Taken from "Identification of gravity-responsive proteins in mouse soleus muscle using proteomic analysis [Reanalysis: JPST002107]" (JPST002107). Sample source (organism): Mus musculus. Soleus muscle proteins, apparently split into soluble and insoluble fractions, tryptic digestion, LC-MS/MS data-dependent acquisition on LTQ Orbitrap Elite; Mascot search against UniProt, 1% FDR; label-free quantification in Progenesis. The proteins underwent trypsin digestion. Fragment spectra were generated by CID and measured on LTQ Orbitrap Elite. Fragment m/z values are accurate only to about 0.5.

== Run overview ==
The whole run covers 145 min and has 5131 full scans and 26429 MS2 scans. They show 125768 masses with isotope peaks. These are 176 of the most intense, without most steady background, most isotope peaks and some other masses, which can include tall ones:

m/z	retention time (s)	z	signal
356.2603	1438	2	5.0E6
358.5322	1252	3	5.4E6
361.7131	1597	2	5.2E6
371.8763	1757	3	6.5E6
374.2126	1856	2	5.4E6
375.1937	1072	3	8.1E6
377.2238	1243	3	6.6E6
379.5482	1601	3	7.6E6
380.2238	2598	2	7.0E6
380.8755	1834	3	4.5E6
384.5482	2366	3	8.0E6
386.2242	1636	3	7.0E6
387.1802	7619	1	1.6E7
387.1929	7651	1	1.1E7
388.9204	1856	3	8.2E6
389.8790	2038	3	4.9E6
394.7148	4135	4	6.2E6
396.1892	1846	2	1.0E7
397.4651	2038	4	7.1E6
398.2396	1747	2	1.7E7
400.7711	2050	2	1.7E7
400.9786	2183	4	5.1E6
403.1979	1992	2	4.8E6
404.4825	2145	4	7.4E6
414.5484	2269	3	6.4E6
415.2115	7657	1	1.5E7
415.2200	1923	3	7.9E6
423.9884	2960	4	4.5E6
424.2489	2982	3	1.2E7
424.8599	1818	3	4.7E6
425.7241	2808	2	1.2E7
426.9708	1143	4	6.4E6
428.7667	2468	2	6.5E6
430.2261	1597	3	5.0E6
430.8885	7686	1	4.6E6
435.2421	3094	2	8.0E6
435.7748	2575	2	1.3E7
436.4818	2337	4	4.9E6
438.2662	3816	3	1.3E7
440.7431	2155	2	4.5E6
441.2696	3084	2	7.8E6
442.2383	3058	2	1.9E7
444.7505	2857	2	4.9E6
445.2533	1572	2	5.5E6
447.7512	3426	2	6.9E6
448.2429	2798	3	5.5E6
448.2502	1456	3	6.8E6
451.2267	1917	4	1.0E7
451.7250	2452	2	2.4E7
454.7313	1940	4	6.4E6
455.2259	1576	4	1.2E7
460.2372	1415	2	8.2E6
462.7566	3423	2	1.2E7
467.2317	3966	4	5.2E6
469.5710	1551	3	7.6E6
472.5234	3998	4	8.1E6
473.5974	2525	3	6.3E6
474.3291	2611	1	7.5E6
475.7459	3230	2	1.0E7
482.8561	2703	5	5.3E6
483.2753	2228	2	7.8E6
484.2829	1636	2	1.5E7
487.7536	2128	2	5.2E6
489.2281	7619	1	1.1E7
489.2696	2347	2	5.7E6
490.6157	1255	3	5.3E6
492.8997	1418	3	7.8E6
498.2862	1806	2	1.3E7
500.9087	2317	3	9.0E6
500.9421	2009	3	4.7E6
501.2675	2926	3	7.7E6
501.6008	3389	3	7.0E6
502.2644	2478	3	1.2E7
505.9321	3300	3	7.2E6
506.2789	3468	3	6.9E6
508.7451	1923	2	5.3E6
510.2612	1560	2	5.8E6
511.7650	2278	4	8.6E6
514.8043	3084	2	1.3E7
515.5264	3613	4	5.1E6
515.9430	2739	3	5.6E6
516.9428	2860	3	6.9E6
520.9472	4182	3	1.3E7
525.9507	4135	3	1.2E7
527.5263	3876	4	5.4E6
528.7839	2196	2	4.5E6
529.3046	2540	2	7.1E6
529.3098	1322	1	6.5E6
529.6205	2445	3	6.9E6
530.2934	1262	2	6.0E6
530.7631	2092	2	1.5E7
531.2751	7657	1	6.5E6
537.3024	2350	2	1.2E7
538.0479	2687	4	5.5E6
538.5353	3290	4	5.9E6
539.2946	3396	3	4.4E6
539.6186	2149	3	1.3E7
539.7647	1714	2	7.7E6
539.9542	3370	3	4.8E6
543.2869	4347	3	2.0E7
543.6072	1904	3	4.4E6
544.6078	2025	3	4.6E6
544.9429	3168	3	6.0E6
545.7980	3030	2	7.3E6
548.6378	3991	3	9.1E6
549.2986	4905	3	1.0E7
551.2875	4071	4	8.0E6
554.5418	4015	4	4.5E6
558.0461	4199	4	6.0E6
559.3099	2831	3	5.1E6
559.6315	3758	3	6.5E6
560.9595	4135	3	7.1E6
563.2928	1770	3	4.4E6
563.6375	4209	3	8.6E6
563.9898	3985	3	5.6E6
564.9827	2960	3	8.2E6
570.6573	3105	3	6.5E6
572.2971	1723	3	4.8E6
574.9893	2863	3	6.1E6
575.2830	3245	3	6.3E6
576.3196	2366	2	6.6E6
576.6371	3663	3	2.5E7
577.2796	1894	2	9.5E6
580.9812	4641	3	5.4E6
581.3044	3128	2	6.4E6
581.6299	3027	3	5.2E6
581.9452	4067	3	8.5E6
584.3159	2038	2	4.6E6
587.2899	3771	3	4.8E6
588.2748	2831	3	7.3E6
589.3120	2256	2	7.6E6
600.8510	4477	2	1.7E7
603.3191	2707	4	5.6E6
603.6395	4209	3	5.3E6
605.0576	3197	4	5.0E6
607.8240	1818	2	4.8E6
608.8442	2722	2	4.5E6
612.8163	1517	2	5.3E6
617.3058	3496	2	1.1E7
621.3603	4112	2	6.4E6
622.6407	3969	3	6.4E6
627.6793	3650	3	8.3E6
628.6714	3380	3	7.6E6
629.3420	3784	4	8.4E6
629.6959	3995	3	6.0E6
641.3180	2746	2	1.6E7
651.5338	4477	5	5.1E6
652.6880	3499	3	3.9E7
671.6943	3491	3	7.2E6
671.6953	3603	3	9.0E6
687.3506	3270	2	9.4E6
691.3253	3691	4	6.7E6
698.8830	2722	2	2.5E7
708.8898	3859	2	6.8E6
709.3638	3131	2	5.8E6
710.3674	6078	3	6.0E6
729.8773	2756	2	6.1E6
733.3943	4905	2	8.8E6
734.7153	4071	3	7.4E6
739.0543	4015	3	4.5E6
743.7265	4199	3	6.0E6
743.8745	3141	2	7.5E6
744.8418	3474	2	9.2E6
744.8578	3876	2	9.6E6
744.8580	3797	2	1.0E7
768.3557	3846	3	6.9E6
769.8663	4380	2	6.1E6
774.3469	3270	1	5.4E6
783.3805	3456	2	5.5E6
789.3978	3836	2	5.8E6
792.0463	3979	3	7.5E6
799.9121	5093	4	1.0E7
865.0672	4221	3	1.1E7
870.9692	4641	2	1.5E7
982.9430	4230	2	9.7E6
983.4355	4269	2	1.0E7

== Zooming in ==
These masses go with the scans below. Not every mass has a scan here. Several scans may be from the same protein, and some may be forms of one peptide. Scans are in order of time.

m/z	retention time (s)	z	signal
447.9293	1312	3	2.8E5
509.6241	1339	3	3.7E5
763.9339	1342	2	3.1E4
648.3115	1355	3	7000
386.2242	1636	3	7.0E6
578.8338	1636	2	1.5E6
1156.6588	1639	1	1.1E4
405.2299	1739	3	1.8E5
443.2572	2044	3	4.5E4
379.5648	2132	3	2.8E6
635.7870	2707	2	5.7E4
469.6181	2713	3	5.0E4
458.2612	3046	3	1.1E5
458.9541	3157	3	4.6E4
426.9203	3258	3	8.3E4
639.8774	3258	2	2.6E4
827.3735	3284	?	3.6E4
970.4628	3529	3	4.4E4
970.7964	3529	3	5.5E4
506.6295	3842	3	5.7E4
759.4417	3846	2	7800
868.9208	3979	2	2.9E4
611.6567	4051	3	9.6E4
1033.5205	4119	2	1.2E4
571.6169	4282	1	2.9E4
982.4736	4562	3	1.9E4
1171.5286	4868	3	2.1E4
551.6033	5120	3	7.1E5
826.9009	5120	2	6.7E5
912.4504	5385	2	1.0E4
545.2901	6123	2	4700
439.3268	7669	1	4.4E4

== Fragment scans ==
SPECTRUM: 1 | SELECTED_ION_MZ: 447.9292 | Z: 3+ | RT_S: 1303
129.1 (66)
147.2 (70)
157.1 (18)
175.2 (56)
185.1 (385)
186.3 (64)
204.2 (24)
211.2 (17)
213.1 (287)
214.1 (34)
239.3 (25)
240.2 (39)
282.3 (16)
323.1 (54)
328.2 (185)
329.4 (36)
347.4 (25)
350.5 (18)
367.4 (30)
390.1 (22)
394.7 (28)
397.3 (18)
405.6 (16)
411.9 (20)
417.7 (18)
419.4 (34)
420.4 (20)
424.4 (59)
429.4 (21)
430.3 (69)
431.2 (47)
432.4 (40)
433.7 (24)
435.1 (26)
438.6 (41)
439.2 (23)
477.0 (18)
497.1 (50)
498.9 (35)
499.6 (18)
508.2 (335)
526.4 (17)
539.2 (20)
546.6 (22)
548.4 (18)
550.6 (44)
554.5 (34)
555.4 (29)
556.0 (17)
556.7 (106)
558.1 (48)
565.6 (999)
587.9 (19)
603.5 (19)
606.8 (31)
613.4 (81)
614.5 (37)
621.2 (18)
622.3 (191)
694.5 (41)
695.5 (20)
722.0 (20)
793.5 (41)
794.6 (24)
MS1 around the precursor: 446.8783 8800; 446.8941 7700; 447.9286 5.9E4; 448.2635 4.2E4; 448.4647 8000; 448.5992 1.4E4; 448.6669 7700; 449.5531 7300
Fragment assignments:
y1-H2O: 129.1
y1: 147.2
a2: 185.1
b2: 213.1
b3: 328.2
y7^2+: 394.7
y9^2+: 508.2
y10-H2O^2+ or y10-NH3^2+: 556.7
y10^2+: 565.6
y11^2+: 622.3
Assignment: VLDPEGKGTIK(cam)K
Est. probability: 50%
Next best: VLDPEGK(cam)GTIKK [20%]
Same sequence; the site is what is uncertain.
Protein: Myosin regulatory light chain 11 (Myl11, P97457), if the peptide is right

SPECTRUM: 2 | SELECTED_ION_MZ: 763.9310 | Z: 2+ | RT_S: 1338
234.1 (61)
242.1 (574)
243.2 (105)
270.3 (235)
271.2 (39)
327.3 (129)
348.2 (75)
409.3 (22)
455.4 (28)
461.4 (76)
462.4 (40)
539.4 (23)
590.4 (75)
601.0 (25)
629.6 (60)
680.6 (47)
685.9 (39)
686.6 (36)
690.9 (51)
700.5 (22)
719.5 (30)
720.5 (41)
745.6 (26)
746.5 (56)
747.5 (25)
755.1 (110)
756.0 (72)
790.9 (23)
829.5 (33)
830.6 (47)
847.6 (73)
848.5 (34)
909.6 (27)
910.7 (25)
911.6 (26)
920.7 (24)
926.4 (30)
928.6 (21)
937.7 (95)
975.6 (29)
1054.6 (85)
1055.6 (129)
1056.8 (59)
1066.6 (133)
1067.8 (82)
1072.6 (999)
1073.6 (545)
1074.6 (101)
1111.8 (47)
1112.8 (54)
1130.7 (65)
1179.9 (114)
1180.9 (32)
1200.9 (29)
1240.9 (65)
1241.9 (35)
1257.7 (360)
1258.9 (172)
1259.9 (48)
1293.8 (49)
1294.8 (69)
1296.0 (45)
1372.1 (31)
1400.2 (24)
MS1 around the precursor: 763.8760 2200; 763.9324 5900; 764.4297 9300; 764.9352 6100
Fragment assignments:
y2: 234.1
a2: 242.1
b2: 270.3
b3: 327.3
y3: 348.2
b4: 455.4
y4: 461.4
y5: 590.4
y10^2+: 601.0
b6: 680.6
y12^2+: 685.9
y6: 719.5
precursor-H2O^2+: 755.1
y7-H2O: 829.5
y7: 847.6
y7 13C: 848.5
b8-NH3: 920.7
b8: 937.7
y8: 975.6
y9-H2O: 1054.6
y9-NH3: 1055.6
b9: 1066.6
b9 13C: 1067.8
y9: 1072.6
y9 13C: 1073.6
b10: 1179.9
b10 13C: 1180.9
y11: 1257.7
b11: 1293.8
Assignment: (cam)-VLGKPKQEELNSK
Est. probability: 85%
Next best: -
Protein: Myosin light chain 3 (Myl3, P09542)

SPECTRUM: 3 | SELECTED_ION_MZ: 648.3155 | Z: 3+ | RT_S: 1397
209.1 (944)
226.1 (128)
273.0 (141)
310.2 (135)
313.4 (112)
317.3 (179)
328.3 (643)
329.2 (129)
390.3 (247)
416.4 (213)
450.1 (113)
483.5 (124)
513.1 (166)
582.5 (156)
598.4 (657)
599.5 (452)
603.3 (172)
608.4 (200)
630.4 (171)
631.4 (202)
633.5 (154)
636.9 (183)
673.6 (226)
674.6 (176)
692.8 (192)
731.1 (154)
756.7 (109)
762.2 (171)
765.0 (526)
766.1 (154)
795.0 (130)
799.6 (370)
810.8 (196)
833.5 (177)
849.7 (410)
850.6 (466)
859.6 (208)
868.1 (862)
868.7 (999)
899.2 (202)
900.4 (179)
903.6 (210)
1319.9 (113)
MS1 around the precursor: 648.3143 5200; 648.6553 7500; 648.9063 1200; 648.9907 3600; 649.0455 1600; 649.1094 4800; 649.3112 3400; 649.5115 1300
Fragment assignments:
b2: 209.1
y3: 317.3
b3-H2O: 328.3
y4: 416.4
b5: 598.4
y12^2+: 673.6
y13^2+: 731.1
y14^2+: 799.6
b15^2+: 849.7
y15^2+: 868.1
b16^2+: 899.2
y16^2+: 903.6
Assignment: HAHHDLGRESEEEVAVK
Est. probability: 99%
Next best: -
Protein: Histidine rich calcium binding protein (Hrc, G5E8J6)

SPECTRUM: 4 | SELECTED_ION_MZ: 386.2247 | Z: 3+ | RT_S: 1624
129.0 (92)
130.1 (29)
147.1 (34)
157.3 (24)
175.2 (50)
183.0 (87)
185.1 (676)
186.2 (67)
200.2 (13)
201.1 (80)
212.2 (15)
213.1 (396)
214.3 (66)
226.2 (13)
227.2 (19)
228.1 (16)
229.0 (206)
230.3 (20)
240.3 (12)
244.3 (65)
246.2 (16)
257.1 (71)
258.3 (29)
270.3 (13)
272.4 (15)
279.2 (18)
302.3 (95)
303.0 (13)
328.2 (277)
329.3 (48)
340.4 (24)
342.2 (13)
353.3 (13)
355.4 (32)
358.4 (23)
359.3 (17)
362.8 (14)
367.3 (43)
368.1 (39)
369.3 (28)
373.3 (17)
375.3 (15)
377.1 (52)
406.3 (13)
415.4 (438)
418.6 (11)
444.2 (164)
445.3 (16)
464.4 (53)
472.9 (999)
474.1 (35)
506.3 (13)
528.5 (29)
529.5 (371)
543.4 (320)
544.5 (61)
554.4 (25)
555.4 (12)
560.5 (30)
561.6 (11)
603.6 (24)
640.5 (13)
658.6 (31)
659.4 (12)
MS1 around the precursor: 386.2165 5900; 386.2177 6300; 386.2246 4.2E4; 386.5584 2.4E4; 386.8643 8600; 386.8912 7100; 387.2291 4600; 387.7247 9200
Fragment assignments:
y1-H2O: 129.0
y1: 147.1
y5^3+: 183.0
a2: 185.1
b2: 213.1
y6^2+: 302.3
b3: 328.2
y8^2+: 415.4
y9^2+: 472.9
y10^2+: 529.5
b5: 554.4
b5 13C: 555.4
Assignment: VLDPEGKGTIK
Est. probability: 99%
Next best: -
Protein: Myosin regulatory light chain 11 (Myl11, P97457)

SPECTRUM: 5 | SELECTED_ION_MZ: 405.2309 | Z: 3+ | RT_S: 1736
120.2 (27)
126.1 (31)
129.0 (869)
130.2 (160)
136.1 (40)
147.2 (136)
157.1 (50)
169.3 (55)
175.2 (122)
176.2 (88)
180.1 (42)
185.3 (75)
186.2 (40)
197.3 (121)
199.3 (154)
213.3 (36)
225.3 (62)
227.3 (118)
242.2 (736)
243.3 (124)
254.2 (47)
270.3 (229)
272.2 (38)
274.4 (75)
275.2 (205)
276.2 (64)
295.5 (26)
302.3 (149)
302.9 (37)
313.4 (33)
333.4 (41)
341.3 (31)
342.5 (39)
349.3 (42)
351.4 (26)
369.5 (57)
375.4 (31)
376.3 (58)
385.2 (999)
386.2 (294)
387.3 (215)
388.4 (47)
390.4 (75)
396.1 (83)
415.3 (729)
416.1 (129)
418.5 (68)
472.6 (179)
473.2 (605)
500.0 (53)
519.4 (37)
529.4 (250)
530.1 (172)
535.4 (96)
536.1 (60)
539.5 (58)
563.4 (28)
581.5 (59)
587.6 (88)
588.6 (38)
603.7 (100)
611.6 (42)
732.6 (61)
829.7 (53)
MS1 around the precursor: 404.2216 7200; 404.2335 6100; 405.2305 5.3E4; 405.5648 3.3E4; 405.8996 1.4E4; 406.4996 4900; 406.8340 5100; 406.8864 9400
Against scan 4, this peptide measures about 57.02 Da heavier. The peaks in common include that scan's y1, y6^2+, y8^2+ and y9^2+. Shifted by that mass: that scan's b2 to 270.3, b3 to 385.2.
Fragment assignments:
a1 or y1-H2O: 129.0
y1: 147.2
b1: 157.1
a2 or y2-H2O: 242.2
b2: 270.3
y6^2+: 302.3
b3: 385.2
b3 13C: 386.2
y8^2+: 415.3
y9^2+: 473.2
y10^2+ or y5-NH3: 529.4
y6: 603.7
y7: 732.6
y8: 829.7
Assignment: (cam)-VLDPEGKGTIK
Est. probability: 90%
Next best: -
Protein: Myosin regulatory light chain 11 (Myl11, P97457)

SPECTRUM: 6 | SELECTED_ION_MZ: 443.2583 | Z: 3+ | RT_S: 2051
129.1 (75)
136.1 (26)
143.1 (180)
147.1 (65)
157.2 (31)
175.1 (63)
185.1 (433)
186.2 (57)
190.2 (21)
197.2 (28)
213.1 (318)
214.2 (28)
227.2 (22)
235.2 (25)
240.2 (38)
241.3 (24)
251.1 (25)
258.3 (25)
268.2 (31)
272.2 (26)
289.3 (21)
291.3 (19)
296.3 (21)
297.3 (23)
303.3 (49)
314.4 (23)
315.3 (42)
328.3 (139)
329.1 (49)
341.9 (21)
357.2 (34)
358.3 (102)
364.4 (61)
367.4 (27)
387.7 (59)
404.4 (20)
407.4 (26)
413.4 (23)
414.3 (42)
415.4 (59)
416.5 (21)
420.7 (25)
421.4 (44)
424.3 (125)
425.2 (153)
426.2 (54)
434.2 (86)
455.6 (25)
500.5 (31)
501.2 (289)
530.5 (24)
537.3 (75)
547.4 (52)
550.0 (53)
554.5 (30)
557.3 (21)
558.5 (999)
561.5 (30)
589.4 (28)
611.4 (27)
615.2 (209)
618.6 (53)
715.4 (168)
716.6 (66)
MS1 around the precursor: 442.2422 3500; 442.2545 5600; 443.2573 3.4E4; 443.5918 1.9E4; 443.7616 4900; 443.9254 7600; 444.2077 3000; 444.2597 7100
Compared with scan 4, this peptide measures about 171.10 Da heavier. The peaks in common include scan 4's b2, b3 and y1. Shifted by that mass, divided by the ion's charge: scan 4's y8^2+ to 501.2 (y9^2+ here), y9^2+ to 558.5 (y10^2+ here), y10^2+ to 615.2 (y11^2+ here).
Fragment assignments:
y1: 147.1
a2: 185.1
b2: 213.1
b3: 328.3
b4: 425.2
b4 13C: 426.2
y9^2+: 501.2
y10^2+: 558.5
y5: 589.4
b6: 611.4
y11^2+: 615.2
Assignment: VLDPEGKGTIK(carb)K
Est. probability: 55%
Next best: VLDPEGK(carb)GTIKK [20%]
Same sequence; the site is what is uncertain.
Protein: Myosin regulatory light chain 11 (Myl11, P97457), if the peptide is right

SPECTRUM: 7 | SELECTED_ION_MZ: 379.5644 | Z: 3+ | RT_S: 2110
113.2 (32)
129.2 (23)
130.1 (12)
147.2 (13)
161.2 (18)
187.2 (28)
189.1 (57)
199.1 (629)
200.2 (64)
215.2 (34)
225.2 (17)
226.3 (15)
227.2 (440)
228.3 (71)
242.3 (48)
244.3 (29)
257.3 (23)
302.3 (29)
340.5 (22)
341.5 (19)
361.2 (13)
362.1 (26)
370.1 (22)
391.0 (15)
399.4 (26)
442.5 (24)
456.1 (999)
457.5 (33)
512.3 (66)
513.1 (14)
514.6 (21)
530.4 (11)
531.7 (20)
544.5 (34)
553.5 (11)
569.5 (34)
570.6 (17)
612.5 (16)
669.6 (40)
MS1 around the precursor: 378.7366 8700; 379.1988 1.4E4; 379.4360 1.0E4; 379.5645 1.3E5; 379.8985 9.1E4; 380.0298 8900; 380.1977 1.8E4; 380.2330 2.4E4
Fragment assignments:
a2: 187.2
b2: 215.2
b3: 302.3
b4: 399.4
y4 or b5: 456.1
y10^2+: 512.3
Assignment: LTSPGKPLAPR
Est. probability: 55%
Next best: -
Protein: Piwi-like RNA-mediated gene silencing 4 (Piwil4, A0A6Q6QBZ6), if the peptide is right

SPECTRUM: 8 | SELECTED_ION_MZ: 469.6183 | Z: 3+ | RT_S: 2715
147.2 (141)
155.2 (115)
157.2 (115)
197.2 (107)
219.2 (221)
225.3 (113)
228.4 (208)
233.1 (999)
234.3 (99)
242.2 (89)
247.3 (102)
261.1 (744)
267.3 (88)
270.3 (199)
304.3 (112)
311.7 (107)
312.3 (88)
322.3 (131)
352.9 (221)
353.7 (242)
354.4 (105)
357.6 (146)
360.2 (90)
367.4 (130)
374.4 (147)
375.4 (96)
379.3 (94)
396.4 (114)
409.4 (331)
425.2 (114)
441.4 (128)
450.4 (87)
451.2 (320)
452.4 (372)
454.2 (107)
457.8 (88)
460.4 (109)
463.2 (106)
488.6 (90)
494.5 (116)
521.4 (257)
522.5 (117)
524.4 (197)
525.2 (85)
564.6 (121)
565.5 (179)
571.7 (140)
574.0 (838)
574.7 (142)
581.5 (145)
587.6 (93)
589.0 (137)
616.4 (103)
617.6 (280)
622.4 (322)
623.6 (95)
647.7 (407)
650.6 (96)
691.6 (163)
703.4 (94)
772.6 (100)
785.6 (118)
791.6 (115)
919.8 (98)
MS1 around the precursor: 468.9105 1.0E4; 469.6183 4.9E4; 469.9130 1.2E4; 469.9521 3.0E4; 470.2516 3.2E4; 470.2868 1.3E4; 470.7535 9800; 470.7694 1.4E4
Fragment assignments:
y1: 147.2
a2: 233.1
b2: 261.1
b3: 360.2
y3: 374.4
y8^2+: 460.4
y4: 521.4
y4 13C: 522.5
y9^2+: 524.4
y10^2+: 574.0
y5: 622.4
y5 13C: 623.6
y11^2+: 647.7
Assignment: LFVKEPATFVKK
Est. probability: 99%
Next best: -
Protein: Titin (Ttn, A2ASS6)

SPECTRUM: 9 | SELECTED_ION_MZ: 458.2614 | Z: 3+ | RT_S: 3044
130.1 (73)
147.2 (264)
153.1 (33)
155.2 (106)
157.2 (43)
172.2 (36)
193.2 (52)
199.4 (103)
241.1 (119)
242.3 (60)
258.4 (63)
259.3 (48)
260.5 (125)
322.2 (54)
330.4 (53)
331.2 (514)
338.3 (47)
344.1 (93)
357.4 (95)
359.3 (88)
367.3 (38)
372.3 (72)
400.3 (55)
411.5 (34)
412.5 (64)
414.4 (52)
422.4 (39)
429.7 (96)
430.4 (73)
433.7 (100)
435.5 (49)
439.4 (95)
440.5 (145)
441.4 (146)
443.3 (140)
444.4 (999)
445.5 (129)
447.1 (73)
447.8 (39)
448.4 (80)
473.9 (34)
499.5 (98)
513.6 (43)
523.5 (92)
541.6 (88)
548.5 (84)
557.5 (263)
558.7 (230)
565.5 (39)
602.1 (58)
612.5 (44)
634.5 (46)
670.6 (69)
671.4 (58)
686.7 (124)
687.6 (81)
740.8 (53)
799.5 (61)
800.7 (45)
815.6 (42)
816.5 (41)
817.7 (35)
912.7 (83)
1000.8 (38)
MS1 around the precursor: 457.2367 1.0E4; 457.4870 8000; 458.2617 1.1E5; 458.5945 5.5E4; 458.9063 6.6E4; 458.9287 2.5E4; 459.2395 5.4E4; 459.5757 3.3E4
Fragment assignments:
y1: 147.2
b1: 172.2
y2: 260.5
y3: 331.2
y6^2+: 344.1
b3-H2O: 411.5
b3-NH3: 412.5
y4: 444.4
y4 13C: 445.5
b4-NH3: 541.6
b9-H2O^2+: 548.5
y5 or b9^2+: 557.5
y6: 686.7
y7: 815.6
Assignment: (carb)-KKEEEELIALK
Est. probability: 70%
Next best: KK(carb)EEEELIALK [10%]; K(carb)KEEEELIALK [10%]
Same sequence; the site is what is uncertain.
Protein: Troponin T, fast skeletal muscle (Tnnt3, Q9QZ47) (or a close relative)

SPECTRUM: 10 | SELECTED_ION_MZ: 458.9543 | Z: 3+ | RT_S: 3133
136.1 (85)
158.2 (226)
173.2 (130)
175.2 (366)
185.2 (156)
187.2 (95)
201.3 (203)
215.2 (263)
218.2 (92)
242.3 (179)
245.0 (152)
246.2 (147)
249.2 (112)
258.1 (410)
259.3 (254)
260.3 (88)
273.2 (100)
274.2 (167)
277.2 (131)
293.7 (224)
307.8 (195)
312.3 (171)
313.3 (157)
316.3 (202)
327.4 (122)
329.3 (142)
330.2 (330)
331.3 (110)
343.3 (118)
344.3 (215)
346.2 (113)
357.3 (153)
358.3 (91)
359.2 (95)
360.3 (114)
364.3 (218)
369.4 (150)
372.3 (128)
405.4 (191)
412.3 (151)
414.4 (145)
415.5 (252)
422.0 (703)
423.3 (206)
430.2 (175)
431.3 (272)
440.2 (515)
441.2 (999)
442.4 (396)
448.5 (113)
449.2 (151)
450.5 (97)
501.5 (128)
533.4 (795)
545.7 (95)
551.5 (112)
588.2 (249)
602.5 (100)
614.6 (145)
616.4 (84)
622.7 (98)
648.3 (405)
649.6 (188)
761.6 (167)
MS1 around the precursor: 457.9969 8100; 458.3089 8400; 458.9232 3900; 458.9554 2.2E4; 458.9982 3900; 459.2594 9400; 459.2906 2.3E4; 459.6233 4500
Fragment assignments:
y5^2+: 307.8
y6^2+: 364.3
b3: 405.4
y7^2+: 422.0
y4: 501.5
b4: 533.4
y5: 614.6
b5: 648.3
b6: 761.6
Assignment: RFTQDLLKLLK
Est. probability: 99%
Next best: -
Protein: Meiosis regulator and mRNA stability factor 1 (Marf1, Q8BJ34)

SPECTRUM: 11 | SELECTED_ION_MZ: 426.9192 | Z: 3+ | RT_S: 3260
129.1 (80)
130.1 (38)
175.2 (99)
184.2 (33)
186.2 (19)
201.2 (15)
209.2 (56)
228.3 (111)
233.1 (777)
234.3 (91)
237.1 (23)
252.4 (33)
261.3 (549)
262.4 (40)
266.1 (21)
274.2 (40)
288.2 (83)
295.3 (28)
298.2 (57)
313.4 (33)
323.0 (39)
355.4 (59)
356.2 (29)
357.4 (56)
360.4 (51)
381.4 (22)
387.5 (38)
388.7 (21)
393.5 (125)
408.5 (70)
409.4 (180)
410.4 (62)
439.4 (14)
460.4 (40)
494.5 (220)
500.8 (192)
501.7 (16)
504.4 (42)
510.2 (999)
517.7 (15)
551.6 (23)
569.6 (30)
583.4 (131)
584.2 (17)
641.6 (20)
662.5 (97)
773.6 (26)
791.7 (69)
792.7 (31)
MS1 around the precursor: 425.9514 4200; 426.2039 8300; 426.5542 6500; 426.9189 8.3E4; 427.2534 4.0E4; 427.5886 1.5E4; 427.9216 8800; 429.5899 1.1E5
Compared with scan 8, this peptide measures about 128.10 Da lighter. Shared peaks include scan 8's b2 and b3. Moved by the same mass, divided by the ion's charge: scan 8's y5 to 494.5 (y4 here), y10^2+ to 510.2 (y9^2+ here), y11^2+ to 583.4 (y10^2+ here).
Fragment assignments:
y2-H2O: 228.3
a2: 233.1
b2: 261.3
b3: 360.4
b7^2+: 393.5
y4: 494.5
y9^2+: 510.2
y10^2+: 583.4
y6: 662.5
y7-H2O: 773.6
y7: 791.7
y7 13C: 792.7
Assignment: LFVKEPATFVK
Est. probability: 99%
Next best: -
Protein: Titin (Ttn, A2ASS6)

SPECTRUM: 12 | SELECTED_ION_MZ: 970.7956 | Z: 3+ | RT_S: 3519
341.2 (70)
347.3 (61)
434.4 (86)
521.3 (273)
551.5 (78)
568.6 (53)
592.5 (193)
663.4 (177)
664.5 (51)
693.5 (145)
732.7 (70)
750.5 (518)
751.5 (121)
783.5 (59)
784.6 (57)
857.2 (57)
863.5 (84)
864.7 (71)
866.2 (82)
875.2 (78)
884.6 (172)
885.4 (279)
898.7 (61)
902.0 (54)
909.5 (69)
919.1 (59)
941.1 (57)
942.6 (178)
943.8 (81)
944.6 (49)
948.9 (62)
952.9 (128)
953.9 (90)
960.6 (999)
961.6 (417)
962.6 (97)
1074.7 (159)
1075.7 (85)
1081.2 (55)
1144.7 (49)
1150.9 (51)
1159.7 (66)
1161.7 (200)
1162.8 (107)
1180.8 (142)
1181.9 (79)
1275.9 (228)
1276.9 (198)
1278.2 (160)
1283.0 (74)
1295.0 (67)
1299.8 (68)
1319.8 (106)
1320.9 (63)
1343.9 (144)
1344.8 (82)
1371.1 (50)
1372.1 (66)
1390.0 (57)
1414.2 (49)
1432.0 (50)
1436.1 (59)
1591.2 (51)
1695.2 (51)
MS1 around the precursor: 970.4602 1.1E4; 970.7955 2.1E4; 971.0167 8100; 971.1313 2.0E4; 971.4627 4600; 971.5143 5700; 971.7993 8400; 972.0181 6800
Fragment assignments:
y4: 434.4
y5: 521.3
y6: 592.5
y7: 693.5
y8: 750.5
y8 13C: 751.5
y9: 863.5
b16^2+: 875.2
b17-H2O^2+: 909.5
y10-H2O: 942.6
y10-H2O 13C: 943.8
y10: 960.6
y10 13C: 961.6
y11: 1074.7
y11 13C: 1075.7
y12-NH3: 1144.7
b22^2+: 1159.7
y12: 1161.7
y12 13C: 1162.8
b11: 1180.8
b11 13C: 1181.9
y25^2+: 1278.2
y14: 1319.8
y14 13C: 1320.9
b12: 1343.9
b12 13C: 1344.8
y27-H2O^2+: 1390.0
Assignment: ILQTDLSHSGQYSC(cam)SASNPLGTASSTAR picked at isotope +1
Est. probability: 70%
Next best: ILQ(deam)TDLSHSGQYSC(cam)SASNPLGTASSTAR [15%]
The 1 Da shift has two readings: isotope or deamidation.
Protein: Titin (Ttn, A2ASS6)

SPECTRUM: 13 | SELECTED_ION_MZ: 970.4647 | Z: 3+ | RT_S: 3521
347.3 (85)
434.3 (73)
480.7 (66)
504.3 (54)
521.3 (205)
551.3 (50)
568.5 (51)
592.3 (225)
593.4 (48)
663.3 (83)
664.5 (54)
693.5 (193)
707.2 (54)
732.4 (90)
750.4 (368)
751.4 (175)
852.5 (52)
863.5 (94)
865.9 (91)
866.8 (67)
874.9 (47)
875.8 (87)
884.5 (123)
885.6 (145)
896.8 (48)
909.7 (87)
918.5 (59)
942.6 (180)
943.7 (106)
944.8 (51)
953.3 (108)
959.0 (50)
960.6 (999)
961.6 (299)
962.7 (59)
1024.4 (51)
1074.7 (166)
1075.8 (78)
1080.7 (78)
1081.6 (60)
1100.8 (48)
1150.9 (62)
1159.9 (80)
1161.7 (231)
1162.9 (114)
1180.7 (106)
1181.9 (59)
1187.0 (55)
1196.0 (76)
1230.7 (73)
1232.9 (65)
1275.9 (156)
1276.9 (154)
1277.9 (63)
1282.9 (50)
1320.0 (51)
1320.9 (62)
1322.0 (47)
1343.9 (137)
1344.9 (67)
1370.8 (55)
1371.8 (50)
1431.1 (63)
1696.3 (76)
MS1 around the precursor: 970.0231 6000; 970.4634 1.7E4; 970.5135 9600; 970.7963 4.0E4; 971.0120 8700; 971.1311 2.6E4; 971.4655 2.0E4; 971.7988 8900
Fragment assignments:
y3: 347.3
y4: 434.3
y5-NH3: 504.3
y5: 521.3
y6: 592.3
y6 13C: 593.4
y7: 693.5
y8-H2O: 732.4
y8: 750.4
y8 13C: 751.4
y9: 863.5
b16^2+: 874.9
b17-H2O^2+: 909.7
b17^2+: 918.5
y10-H2O: 942.6
y10-H2O 13C: 943.7
y10: 960.6
y10 13C: 961.6
y11: 1074.7
y11 13C: 1075.8
b20^2+: 1080.7
b22^2+: 1159.9
y12: 1161.7
b11: 1180.7
b11 13C: 1181.9
b12: 1343.9
b12 13C: 1344.9
Assignment: ILQTDLSHSGQYSC(cam)SASNPLGTASSTAR
Est. probability: 99%
Next best: -
Protein: Titin (Ttn, A2ASS6)

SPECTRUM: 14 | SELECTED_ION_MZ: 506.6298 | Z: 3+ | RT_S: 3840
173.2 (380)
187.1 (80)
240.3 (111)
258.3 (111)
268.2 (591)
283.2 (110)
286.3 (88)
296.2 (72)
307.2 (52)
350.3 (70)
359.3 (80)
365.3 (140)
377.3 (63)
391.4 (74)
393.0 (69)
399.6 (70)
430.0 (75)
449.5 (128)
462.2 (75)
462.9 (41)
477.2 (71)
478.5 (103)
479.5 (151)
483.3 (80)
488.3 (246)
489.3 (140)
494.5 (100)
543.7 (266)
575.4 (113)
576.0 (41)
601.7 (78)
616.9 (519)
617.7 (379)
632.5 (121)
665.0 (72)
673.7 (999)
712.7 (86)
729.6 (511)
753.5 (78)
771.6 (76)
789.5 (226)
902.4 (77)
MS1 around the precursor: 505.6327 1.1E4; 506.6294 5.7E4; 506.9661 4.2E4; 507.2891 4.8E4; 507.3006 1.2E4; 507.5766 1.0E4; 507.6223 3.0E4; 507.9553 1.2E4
Fragment assignments:
b2: 173.2
a3: 258.3
b3-H2O or y4^2+: 268.2
b3: 286.3
y6^2+: 365.3
y7^2+: 430.0
y11^3+: 449.5
y9^2+: 543.7
y10^2+: 616.9
y5: 632.5
y11^2+: 673.7
y6: 729.6
b7-H2O: 771.6
b7: 789.5
Assignment: ATIFVKEPPQFIK
Est. probability: 99%
Next best: -
Protein: Titin (Ttn, A2ASS6)

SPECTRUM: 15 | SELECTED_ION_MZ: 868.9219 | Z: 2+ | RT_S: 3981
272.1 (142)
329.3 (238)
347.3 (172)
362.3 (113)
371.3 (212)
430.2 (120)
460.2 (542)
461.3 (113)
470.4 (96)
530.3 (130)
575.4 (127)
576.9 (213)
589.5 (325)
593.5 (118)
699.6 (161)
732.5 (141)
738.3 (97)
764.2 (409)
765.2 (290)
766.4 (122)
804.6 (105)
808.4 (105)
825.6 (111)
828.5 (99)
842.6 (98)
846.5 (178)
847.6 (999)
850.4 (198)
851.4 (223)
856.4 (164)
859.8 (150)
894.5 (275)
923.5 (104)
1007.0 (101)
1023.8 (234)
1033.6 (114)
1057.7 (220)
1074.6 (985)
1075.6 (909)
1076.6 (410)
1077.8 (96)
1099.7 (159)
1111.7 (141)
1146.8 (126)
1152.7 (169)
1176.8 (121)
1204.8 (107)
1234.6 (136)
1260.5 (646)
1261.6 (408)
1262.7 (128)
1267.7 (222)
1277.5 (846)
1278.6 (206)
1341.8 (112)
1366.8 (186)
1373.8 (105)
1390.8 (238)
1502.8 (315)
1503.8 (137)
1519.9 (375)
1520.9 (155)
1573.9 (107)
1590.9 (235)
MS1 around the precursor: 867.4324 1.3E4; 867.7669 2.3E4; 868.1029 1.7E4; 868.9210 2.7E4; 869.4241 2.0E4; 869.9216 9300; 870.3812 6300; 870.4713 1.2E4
Fragment assignments:
b2: 272.1
y3-H2O: 329.3
y3: 347.3
b3: 371.3
y4: 460.2
y4 13C: 461.3
b4: 470.4
y5: 575.4
y9^2+: 576.9
y6: 738.3
y7: 894.5
y8: 1023.8
y9: 1152.7
y10: 1267.7
b10: 1277.5
b10 13C: 1278.6
y11: 1366.8
b11-NH3: 1373.8
b11: 1390.8
b12-NH3: 1502.8
b12-NH3 13C: 1503.8
b12: 1519.9
b12 13C: 1520.9
b13-NH3: 1573.9
b13: 1590.9
Assignment: (carb)-VEVVDEERYDIEAK
Est. probability: 85%
Next best: -
Protein: Troponin I, slow skeletal muscle (Tnni1, Q9WUZ5)

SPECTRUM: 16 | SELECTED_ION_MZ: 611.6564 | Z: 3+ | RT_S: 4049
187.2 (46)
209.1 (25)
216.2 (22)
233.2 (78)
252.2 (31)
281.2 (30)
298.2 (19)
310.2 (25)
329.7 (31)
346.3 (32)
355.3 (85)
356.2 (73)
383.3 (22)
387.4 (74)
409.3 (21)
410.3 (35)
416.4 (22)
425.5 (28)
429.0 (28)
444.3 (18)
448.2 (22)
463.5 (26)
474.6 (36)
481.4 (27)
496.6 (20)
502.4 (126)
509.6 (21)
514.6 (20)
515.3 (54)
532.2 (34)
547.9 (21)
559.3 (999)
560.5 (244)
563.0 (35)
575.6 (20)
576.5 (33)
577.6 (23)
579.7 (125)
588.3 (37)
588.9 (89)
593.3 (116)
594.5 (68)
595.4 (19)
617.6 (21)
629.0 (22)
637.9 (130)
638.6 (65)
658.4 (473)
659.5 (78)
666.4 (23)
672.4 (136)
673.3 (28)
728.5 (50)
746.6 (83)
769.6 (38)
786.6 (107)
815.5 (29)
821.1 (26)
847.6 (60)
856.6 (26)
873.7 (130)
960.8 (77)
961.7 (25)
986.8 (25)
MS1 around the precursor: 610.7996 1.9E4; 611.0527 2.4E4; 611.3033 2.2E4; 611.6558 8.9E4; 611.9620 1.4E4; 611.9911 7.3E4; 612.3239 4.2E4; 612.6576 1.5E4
Fragment assignments:
b2: 216.2
y3: 387.4
y4: 502.4
y5: 559.3
y5 13C: 560.5
b10-H2O^2+: 579.7
b11^2+: 637.9
y6: 658.4
y6 13C: 659.5
b6-H2O: 728.5
b6: 746.6
y7: 786.6
b7: 847.6
y8: 873.7
b8: 960.8
b8 13C: 961.7
y9: 986.8
Assignment: (cam)-TGEC(cam)KITLSQVGDVLR
Est. probability: 40%
Next best: TGEC(cam)K(cam)ITLSQVGDVLR [25%]
Same sequence; the site is what is uncertain.
Protein: Myosin light chain 1/3, skeletal muscle isoform (Myl1, P05977), if the peptide is right

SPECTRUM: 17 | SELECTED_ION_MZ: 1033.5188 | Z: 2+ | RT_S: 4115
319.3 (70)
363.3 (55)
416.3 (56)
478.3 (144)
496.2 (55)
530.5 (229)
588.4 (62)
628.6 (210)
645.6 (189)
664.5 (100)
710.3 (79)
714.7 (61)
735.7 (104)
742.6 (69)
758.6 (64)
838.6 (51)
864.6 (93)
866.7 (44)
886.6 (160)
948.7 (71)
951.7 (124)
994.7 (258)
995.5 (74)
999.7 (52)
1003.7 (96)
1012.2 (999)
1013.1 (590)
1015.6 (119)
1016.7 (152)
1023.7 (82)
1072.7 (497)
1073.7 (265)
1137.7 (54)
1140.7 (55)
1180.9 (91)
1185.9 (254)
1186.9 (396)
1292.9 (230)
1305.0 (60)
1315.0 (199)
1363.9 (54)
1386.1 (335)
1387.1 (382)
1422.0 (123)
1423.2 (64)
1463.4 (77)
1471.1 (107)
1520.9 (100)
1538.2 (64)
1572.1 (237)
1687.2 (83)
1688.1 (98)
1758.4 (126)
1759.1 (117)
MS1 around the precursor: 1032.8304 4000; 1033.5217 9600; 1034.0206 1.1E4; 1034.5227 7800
Fragment assignments:
b3-H2O: 319.3
y3: 416.3
y4: 530.5
y5-NH3: 628.6
y5: 645.6
b7-NH3: 664.5
y6: 758.6
y7: 886.6
b10: 994.7
b10 13C: 995.5
y8: 1072.7
y8 13C: 1073.7
b11: 1180.9
y11: 1386.1
b13: 1422.0
Assignment: KHADSAAELAE(cam)QIDNLQR
Est. probability: 30%
Next best: -
Protein: Myosin-3 (Myh3, P13541), if the peptide is right

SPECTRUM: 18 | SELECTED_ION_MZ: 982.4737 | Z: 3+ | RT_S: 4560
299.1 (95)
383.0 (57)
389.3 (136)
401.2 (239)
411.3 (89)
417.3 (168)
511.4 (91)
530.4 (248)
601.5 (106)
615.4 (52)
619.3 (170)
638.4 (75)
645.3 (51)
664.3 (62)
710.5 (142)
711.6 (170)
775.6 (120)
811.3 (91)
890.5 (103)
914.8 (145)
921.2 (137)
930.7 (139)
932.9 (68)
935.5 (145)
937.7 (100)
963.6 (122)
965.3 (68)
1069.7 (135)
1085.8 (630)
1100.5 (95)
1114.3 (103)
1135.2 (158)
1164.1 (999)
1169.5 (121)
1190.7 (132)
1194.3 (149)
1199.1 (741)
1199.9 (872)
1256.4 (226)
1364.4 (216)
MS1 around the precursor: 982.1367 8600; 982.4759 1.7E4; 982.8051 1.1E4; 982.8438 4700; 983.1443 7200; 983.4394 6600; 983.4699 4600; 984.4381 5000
Fragment assignments:
y3: 389.3
b4-H2O: 417.3
b5-H2O: 530.4
b6-H2O: 601.5
b6: 619.3
y6: 710.5
b8: 775.6
b9: 890.5
y17^2+: 914.8
y9: 1069.7
y20^2+: 1085.8
y22^2+: 1164.1
y23-H2O^2+: 1190.7
y23^2+: 1199.9
y24^2+: 1256.4
y26^2+: 1364.4
Assignment: FASEIAGVDDLGTTGRGNDMQ(deam)VGTYIEK
Est. probability: 35%
Next best: FASEIAGVDDLGTTGRGN(deam)DMQVGTYIEK [30%]; FASEIAGVDDLGTTGRGNDMQVGTYIEK picked at isotope +1 [15%]
Protein: NADH-ubiquinone oxidoreductase 75 kDa subunit, mitochondrial (Ndufs1, Q91VD9), if the peptide is right

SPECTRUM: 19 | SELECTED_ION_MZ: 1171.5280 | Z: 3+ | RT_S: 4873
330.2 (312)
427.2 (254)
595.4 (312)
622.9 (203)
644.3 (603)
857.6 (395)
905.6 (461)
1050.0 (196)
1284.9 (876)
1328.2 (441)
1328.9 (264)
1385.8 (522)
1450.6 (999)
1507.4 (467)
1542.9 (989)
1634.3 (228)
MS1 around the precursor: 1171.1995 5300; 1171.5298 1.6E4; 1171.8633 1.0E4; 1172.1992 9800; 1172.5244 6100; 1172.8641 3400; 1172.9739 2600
Fragment assignments:
b3: 330.2
b6-H2O: 595.4
y23^2+: 1284.9
y24^2+: 1328.2
y25^2+: 1385.8
y26^2+: 1450.6
y27^2+: 1507.4
y28^2+: 1542.9
b30^2+: 1634.3
Assignment: LTDVAIEDSGEYMC(cam)EAQN(deam)EAGSDHC(cam)TGIVIVK
Est. probability: 50%
Next best: LTDVAIEDSGEYMC(cam)EAQ(deam)NEAGSDHC(cam)TGIVIVK [20%]; LTDVAIEDSGEYMC(cam)EAQNEAGSDHC(cam)TGIVIVK picked at isotope +1 [5%]
Protein: Titin (Ttn, A2ASS6), if the peptide is right

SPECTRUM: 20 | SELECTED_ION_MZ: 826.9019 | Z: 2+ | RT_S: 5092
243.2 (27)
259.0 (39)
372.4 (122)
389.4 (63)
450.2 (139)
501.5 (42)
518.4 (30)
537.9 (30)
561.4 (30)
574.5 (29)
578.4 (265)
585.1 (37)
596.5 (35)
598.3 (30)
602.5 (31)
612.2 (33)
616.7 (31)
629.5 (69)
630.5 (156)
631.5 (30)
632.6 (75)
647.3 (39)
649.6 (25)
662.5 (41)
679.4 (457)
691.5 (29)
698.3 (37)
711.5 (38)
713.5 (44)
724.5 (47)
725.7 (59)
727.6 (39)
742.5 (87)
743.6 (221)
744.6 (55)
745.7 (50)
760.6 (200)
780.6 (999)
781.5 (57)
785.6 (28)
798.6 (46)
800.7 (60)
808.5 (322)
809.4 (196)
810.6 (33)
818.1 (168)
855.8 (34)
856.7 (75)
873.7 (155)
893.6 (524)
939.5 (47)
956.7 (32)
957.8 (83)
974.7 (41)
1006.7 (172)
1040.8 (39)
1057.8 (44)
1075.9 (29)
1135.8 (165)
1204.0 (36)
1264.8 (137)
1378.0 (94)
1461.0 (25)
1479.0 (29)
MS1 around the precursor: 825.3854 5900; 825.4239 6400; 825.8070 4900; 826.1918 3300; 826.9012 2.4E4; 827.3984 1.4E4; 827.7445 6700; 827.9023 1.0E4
Fragment assignments:
b3-NH3: 372.4
b3: 389.4
y3: 450.2
b4-NH3: 501.5
b4: 518.4
y4-NH3: 561.4
y4: 578.4
b5-H2O: 629.5
b5-NH3: 630.5
b5-NH3 13C: 631.5
y5-NH3: 662.5
y5: 679.4
b6-H2O: 742.5
b6-NH3: 743.6
b6-NH3 13C: 744.6
b6: 760.6
y6: 780.6
y6 13C: 781.5
precursor-H2O^2+: 818.1
b7-NH3: 856.7
b7: 873.7
y7: 893.6
b8-H2O: 956.7
b8-NH3: 957.8
b8: 974.7
y8: 1006.7
b9-H2O: 1057.8
b9: 1075.9
y9: 1135.8
y10: 1264.8
y11: 1378.0
b12-H2O: 1461.0
b12: 1479.0
Assignment: QFLEELLTTQC(cam)DR
Est. probability: 99%
Next best: -
Protein: Myosin regulatory light chain 11 (Myl11, P97457)

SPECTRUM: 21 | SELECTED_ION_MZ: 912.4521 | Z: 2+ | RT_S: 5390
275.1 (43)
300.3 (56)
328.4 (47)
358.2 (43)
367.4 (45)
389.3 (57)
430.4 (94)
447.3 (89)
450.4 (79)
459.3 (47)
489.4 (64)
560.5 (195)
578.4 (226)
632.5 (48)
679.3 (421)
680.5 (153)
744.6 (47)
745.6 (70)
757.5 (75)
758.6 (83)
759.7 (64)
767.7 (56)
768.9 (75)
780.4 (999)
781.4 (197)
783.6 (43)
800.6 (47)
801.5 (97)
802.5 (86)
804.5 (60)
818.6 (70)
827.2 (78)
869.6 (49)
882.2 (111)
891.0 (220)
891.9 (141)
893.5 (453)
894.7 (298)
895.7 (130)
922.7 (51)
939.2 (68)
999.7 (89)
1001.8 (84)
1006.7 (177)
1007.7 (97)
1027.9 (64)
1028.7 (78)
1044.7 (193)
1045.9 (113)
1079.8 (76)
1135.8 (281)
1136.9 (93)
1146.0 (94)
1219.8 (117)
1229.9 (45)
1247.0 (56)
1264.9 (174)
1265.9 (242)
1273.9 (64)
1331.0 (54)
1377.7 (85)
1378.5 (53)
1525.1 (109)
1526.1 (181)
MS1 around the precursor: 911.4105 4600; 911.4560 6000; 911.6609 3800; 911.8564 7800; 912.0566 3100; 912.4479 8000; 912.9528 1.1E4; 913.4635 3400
Compared with scan 20, this peptide measures about 171.10 Da heavier. Recurring here: scan 20's y4, y5, y6, y7, y8, y9, y10 and y11. Shifted by that mass: that scan's b3 to 560.5 (b4 here), b7 to 1044.7 (b8 here), b8 to 1146.0 (b9 here).
Fragment assignments:
b2: 300.3
b3-NH3: 430.4
b3: 447.3
y3: 450.4
b4: 560.5
y4: 578.4
y5: 679.3
y5 13C: 680.5
y6: 780.4
y6 13C: 781.4
b6-H2O: 800.6
b6-NH3: 801.5
b6: 818.6
y13^2+: 827.2
y7: 893.5
y7 13C: 894.7
y8: 1006.7
y8 13C: 1007.7
b8-NH3: 1027.9
b8: 1044.7
b8 13C: 1045.9
y9: 1135.8
y9 13C: 1136.9
b9: 1146.0
b10-NH3: 1229.9
y10: 1264.9
y11: 1377.7
Assignment: K(carb)QFLEELLTTQC(cam)DR
Est. probability: 70%
Next best: (carb)-KQFLEELLTTQC(cam)DR [20%]
Same sequence; the site is what is uncertain.
Protein: Myosin regulatory light chain 11 (Myl11, P97457)

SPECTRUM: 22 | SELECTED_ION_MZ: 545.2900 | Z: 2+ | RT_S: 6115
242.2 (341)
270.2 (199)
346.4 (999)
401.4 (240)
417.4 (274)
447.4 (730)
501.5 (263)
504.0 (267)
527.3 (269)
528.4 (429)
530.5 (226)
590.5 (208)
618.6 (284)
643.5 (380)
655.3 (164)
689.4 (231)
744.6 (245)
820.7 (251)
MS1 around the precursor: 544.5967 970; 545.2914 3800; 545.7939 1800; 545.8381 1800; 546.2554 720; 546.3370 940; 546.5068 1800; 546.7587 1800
Fragment assignments:
a2: 242.2
b2: 270.2
y4: 346.4
b3: 401.4
y5: 447.4
b4: 530.5
b5: 643.5
y7: 689.4
b6: 744.6
y8: 820.7
Assignment: (carb)-LIMELTGGGR
Est. probability: 90%
Next best: -
Protein: Myozenin-1 (Myoz1, Q9JK37)

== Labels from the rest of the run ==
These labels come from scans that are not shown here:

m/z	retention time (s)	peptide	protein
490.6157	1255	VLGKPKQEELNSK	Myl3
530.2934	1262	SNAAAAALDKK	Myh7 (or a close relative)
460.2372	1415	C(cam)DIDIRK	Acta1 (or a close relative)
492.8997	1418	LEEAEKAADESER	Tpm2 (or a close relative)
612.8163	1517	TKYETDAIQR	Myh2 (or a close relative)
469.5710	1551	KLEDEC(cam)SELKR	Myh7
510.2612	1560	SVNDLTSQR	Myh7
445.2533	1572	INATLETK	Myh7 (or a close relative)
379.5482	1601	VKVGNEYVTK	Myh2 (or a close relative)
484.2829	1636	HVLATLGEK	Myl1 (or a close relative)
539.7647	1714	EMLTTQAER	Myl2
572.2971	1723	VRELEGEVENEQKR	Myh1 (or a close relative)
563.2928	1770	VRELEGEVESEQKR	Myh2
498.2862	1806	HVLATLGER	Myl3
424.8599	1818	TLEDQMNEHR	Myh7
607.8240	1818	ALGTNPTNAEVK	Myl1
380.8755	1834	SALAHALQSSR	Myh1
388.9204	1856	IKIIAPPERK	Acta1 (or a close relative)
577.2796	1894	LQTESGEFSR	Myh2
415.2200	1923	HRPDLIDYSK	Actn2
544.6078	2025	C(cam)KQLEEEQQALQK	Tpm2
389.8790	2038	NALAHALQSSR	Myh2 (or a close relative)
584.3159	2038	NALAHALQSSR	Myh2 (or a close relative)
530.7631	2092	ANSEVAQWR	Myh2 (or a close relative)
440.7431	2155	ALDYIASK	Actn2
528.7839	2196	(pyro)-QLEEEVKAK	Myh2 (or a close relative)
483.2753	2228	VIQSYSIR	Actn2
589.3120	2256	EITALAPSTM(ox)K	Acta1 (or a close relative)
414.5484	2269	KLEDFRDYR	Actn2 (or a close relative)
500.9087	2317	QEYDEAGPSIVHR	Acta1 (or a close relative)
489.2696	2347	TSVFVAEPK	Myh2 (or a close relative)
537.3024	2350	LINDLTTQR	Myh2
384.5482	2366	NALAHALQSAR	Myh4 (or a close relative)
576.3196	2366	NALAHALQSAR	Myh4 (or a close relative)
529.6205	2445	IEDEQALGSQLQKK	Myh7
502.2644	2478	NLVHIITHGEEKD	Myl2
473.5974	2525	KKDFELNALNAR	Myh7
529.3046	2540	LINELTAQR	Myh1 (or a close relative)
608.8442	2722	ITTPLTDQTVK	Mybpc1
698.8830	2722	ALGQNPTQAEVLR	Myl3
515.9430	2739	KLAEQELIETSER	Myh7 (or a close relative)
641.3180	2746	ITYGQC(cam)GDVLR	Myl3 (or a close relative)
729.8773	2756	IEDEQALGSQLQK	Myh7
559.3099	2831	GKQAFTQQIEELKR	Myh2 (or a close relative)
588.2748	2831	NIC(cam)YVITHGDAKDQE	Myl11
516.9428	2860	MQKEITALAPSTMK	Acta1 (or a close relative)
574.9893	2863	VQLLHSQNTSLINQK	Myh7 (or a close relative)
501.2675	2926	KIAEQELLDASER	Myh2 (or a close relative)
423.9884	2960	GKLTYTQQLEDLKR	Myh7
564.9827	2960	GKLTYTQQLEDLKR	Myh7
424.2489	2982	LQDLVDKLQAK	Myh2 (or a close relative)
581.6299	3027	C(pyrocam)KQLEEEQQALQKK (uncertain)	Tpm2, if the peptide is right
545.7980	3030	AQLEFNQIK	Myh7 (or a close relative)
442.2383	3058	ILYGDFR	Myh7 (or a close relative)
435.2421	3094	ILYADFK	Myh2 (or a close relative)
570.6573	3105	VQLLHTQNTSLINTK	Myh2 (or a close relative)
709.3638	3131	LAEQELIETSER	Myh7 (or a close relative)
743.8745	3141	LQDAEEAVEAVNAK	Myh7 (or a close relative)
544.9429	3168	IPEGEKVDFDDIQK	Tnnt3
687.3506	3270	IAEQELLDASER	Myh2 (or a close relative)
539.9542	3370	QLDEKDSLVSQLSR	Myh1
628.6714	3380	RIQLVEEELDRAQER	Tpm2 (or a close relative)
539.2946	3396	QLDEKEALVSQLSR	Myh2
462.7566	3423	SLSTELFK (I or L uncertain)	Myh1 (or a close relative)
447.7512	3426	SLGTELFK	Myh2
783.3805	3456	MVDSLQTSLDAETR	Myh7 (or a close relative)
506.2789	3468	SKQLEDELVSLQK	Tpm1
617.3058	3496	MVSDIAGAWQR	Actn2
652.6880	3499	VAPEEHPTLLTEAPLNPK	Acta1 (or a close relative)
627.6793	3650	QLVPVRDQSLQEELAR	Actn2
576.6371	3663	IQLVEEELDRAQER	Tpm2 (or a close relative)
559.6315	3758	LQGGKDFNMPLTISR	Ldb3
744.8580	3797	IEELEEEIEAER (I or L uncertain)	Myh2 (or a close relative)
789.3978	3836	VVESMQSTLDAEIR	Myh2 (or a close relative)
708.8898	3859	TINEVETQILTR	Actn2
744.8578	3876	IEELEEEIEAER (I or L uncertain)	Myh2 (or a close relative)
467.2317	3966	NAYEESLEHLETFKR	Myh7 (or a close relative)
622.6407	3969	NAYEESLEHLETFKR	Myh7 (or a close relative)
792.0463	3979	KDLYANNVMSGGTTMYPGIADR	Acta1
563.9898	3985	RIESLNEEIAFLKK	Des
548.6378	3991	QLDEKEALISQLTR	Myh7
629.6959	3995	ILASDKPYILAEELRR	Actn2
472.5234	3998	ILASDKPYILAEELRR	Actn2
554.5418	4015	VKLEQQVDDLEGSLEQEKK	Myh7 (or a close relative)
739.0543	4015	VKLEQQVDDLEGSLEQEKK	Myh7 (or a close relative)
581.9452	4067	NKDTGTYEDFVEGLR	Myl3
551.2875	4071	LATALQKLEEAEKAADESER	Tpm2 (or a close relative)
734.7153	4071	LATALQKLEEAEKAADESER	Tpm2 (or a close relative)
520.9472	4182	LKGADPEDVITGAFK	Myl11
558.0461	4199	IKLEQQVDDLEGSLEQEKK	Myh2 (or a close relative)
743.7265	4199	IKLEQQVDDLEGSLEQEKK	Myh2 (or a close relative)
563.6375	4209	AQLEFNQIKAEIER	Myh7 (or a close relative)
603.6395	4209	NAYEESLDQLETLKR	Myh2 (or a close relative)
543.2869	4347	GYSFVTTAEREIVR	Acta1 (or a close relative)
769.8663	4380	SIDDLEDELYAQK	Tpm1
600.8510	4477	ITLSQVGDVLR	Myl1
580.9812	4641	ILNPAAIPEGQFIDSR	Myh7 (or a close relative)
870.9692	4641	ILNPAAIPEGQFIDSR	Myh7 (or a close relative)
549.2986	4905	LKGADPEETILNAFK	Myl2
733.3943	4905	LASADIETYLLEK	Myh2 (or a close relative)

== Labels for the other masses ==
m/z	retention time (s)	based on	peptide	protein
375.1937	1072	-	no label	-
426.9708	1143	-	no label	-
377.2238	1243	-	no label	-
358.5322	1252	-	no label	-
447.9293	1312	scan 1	VLDPEGKGTIK(cam)K (only a guess)	Myl11, if the peptide is right
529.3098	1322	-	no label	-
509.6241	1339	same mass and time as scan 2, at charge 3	(cam)-VLGKPKQEELNSK	Myl3
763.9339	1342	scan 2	(cam)-VLGKPKQEELNSK	Myl3
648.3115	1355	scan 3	HAHHDLGRESEEEVAVK	Hrc
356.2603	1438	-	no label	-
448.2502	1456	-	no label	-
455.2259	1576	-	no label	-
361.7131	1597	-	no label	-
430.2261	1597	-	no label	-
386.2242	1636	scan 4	VLDPEGKGTIK	Myl11
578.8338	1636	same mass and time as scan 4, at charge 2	VLDPEGKGTIK	Myl11
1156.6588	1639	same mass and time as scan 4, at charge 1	VLDPEGKGTIK	Myl11
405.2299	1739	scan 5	(cam)-VLDPEGKGTIK	Myl11
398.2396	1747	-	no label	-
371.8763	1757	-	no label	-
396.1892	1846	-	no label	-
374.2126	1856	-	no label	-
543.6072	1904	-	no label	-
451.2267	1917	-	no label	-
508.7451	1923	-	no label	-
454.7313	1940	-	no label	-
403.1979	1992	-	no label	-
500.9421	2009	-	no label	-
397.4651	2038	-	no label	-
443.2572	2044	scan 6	VLDPEGKGTIK(carb)K (uncertain)	Myl11, if the peptide is right
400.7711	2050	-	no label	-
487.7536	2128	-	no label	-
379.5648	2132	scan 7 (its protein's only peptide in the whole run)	LTSPGKPLAPR (uncertain)	Piwil4, if the peptide is right (rests on one peptide)
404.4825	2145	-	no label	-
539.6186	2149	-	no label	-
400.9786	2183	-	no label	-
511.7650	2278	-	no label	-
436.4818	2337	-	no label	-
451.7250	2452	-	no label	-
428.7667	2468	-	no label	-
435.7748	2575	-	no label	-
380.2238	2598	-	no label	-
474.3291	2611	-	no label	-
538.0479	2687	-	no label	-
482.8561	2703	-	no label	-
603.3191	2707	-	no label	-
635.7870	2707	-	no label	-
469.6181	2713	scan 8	LFVKEPATFVKK	Ttn
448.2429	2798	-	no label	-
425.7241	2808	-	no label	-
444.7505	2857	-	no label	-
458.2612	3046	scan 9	(carb)-KKEEEELIALK (site uncertain)	Tnnt3 (or a close relative)
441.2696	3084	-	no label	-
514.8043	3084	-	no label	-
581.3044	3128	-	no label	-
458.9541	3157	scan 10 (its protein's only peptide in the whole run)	RFTQDLLKLLK	Marf1 (rests on one peptide)
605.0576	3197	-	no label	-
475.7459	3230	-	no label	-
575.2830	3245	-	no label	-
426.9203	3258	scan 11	LFVKEPATFVK	Ttn
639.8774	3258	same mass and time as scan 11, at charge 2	LFVKEPATFVK	Ttn
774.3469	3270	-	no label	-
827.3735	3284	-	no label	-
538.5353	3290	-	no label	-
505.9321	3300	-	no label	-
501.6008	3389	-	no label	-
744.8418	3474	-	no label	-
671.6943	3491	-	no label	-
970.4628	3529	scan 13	ILQTDLSHSGQYSC(cam)SASNPLGTASSTAR	Ttn
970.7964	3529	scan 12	ILQTDLSHSGQYSC(cam)SASNPLGTASSTAR picked at isotope +1 (uncertain)	Ttn
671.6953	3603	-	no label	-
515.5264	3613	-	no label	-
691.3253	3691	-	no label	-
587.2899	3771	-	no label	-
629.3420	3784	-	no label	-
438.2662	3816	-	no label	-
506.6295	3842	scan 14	ATIFVKEPPQFIK	Ttn
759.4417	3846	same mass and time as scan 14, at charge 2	ATIFVKEPPQFIK	Ttn
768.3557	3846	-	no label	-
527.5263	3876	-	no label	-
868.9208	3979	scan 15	(carb)-VEVVDEERYDIEAK	Tnni1
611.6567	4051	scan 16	(cam)-TGEC(cam)KITLSQVGDVLR (only a guess)	Myl1, if the peptide is right
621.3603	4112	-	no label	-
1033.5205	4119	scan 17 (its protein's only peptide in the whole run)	KHADSAAELAE(cam)QIDNLQR (only a guess)	Myh3, if the peptide is right (rests on one peptide)
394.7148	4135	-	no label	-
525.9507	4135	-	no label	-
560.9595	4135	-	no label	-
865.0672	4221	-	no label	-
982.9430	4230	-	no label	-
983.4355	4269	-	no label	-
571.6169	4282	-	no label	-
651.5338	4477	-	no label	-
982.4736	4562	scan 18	FASEIAGVDDLGTTGRGNDMQ(deam)VGTYIEK (only a guess)	Ndufs1, if the peptide is right
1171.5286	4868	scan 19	LTDVAIEDSGEYMC(cam)EAQN(deam)EAGSDHC(cam)TGIVIVK (uncertain)	Ttn, if the peptide is right
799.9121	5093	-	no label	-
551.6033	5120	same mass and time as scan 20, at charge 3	QFLEELLTTQC(cam)DR	Myl11
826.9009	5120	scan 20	QFLEELLTTQC(cam)DR	Myl11
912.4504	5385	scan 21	K(carb)QFLEELLTTQC(cam)DR (site uncertain)	Myl11
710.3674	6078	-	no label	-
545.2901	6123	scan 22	(carb)-LIMELTGGGR	Myoz1
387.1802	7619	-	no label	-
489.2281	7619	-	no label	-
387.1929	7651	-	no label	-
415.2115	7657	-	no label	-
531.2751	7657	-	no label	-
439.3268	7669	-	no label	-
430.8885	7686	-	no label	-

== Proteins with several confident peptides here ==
- Scans 4, 5, 20 and 21: 3 peptides of Myosin regulatory light chain 11 (Myl11, P97457). These scans cover residues 106-130 of its 169 residues. Scans 1 and 6 may belong here too.
- Scans 8, 11, 12, 13 and 14: 4 peptides of Titin (Ttn, A2ASS6). These scans cover residues 5741-5753, 6868-6879 and 7122-7149 of its 35213 residues. Scan 19 may belong here too.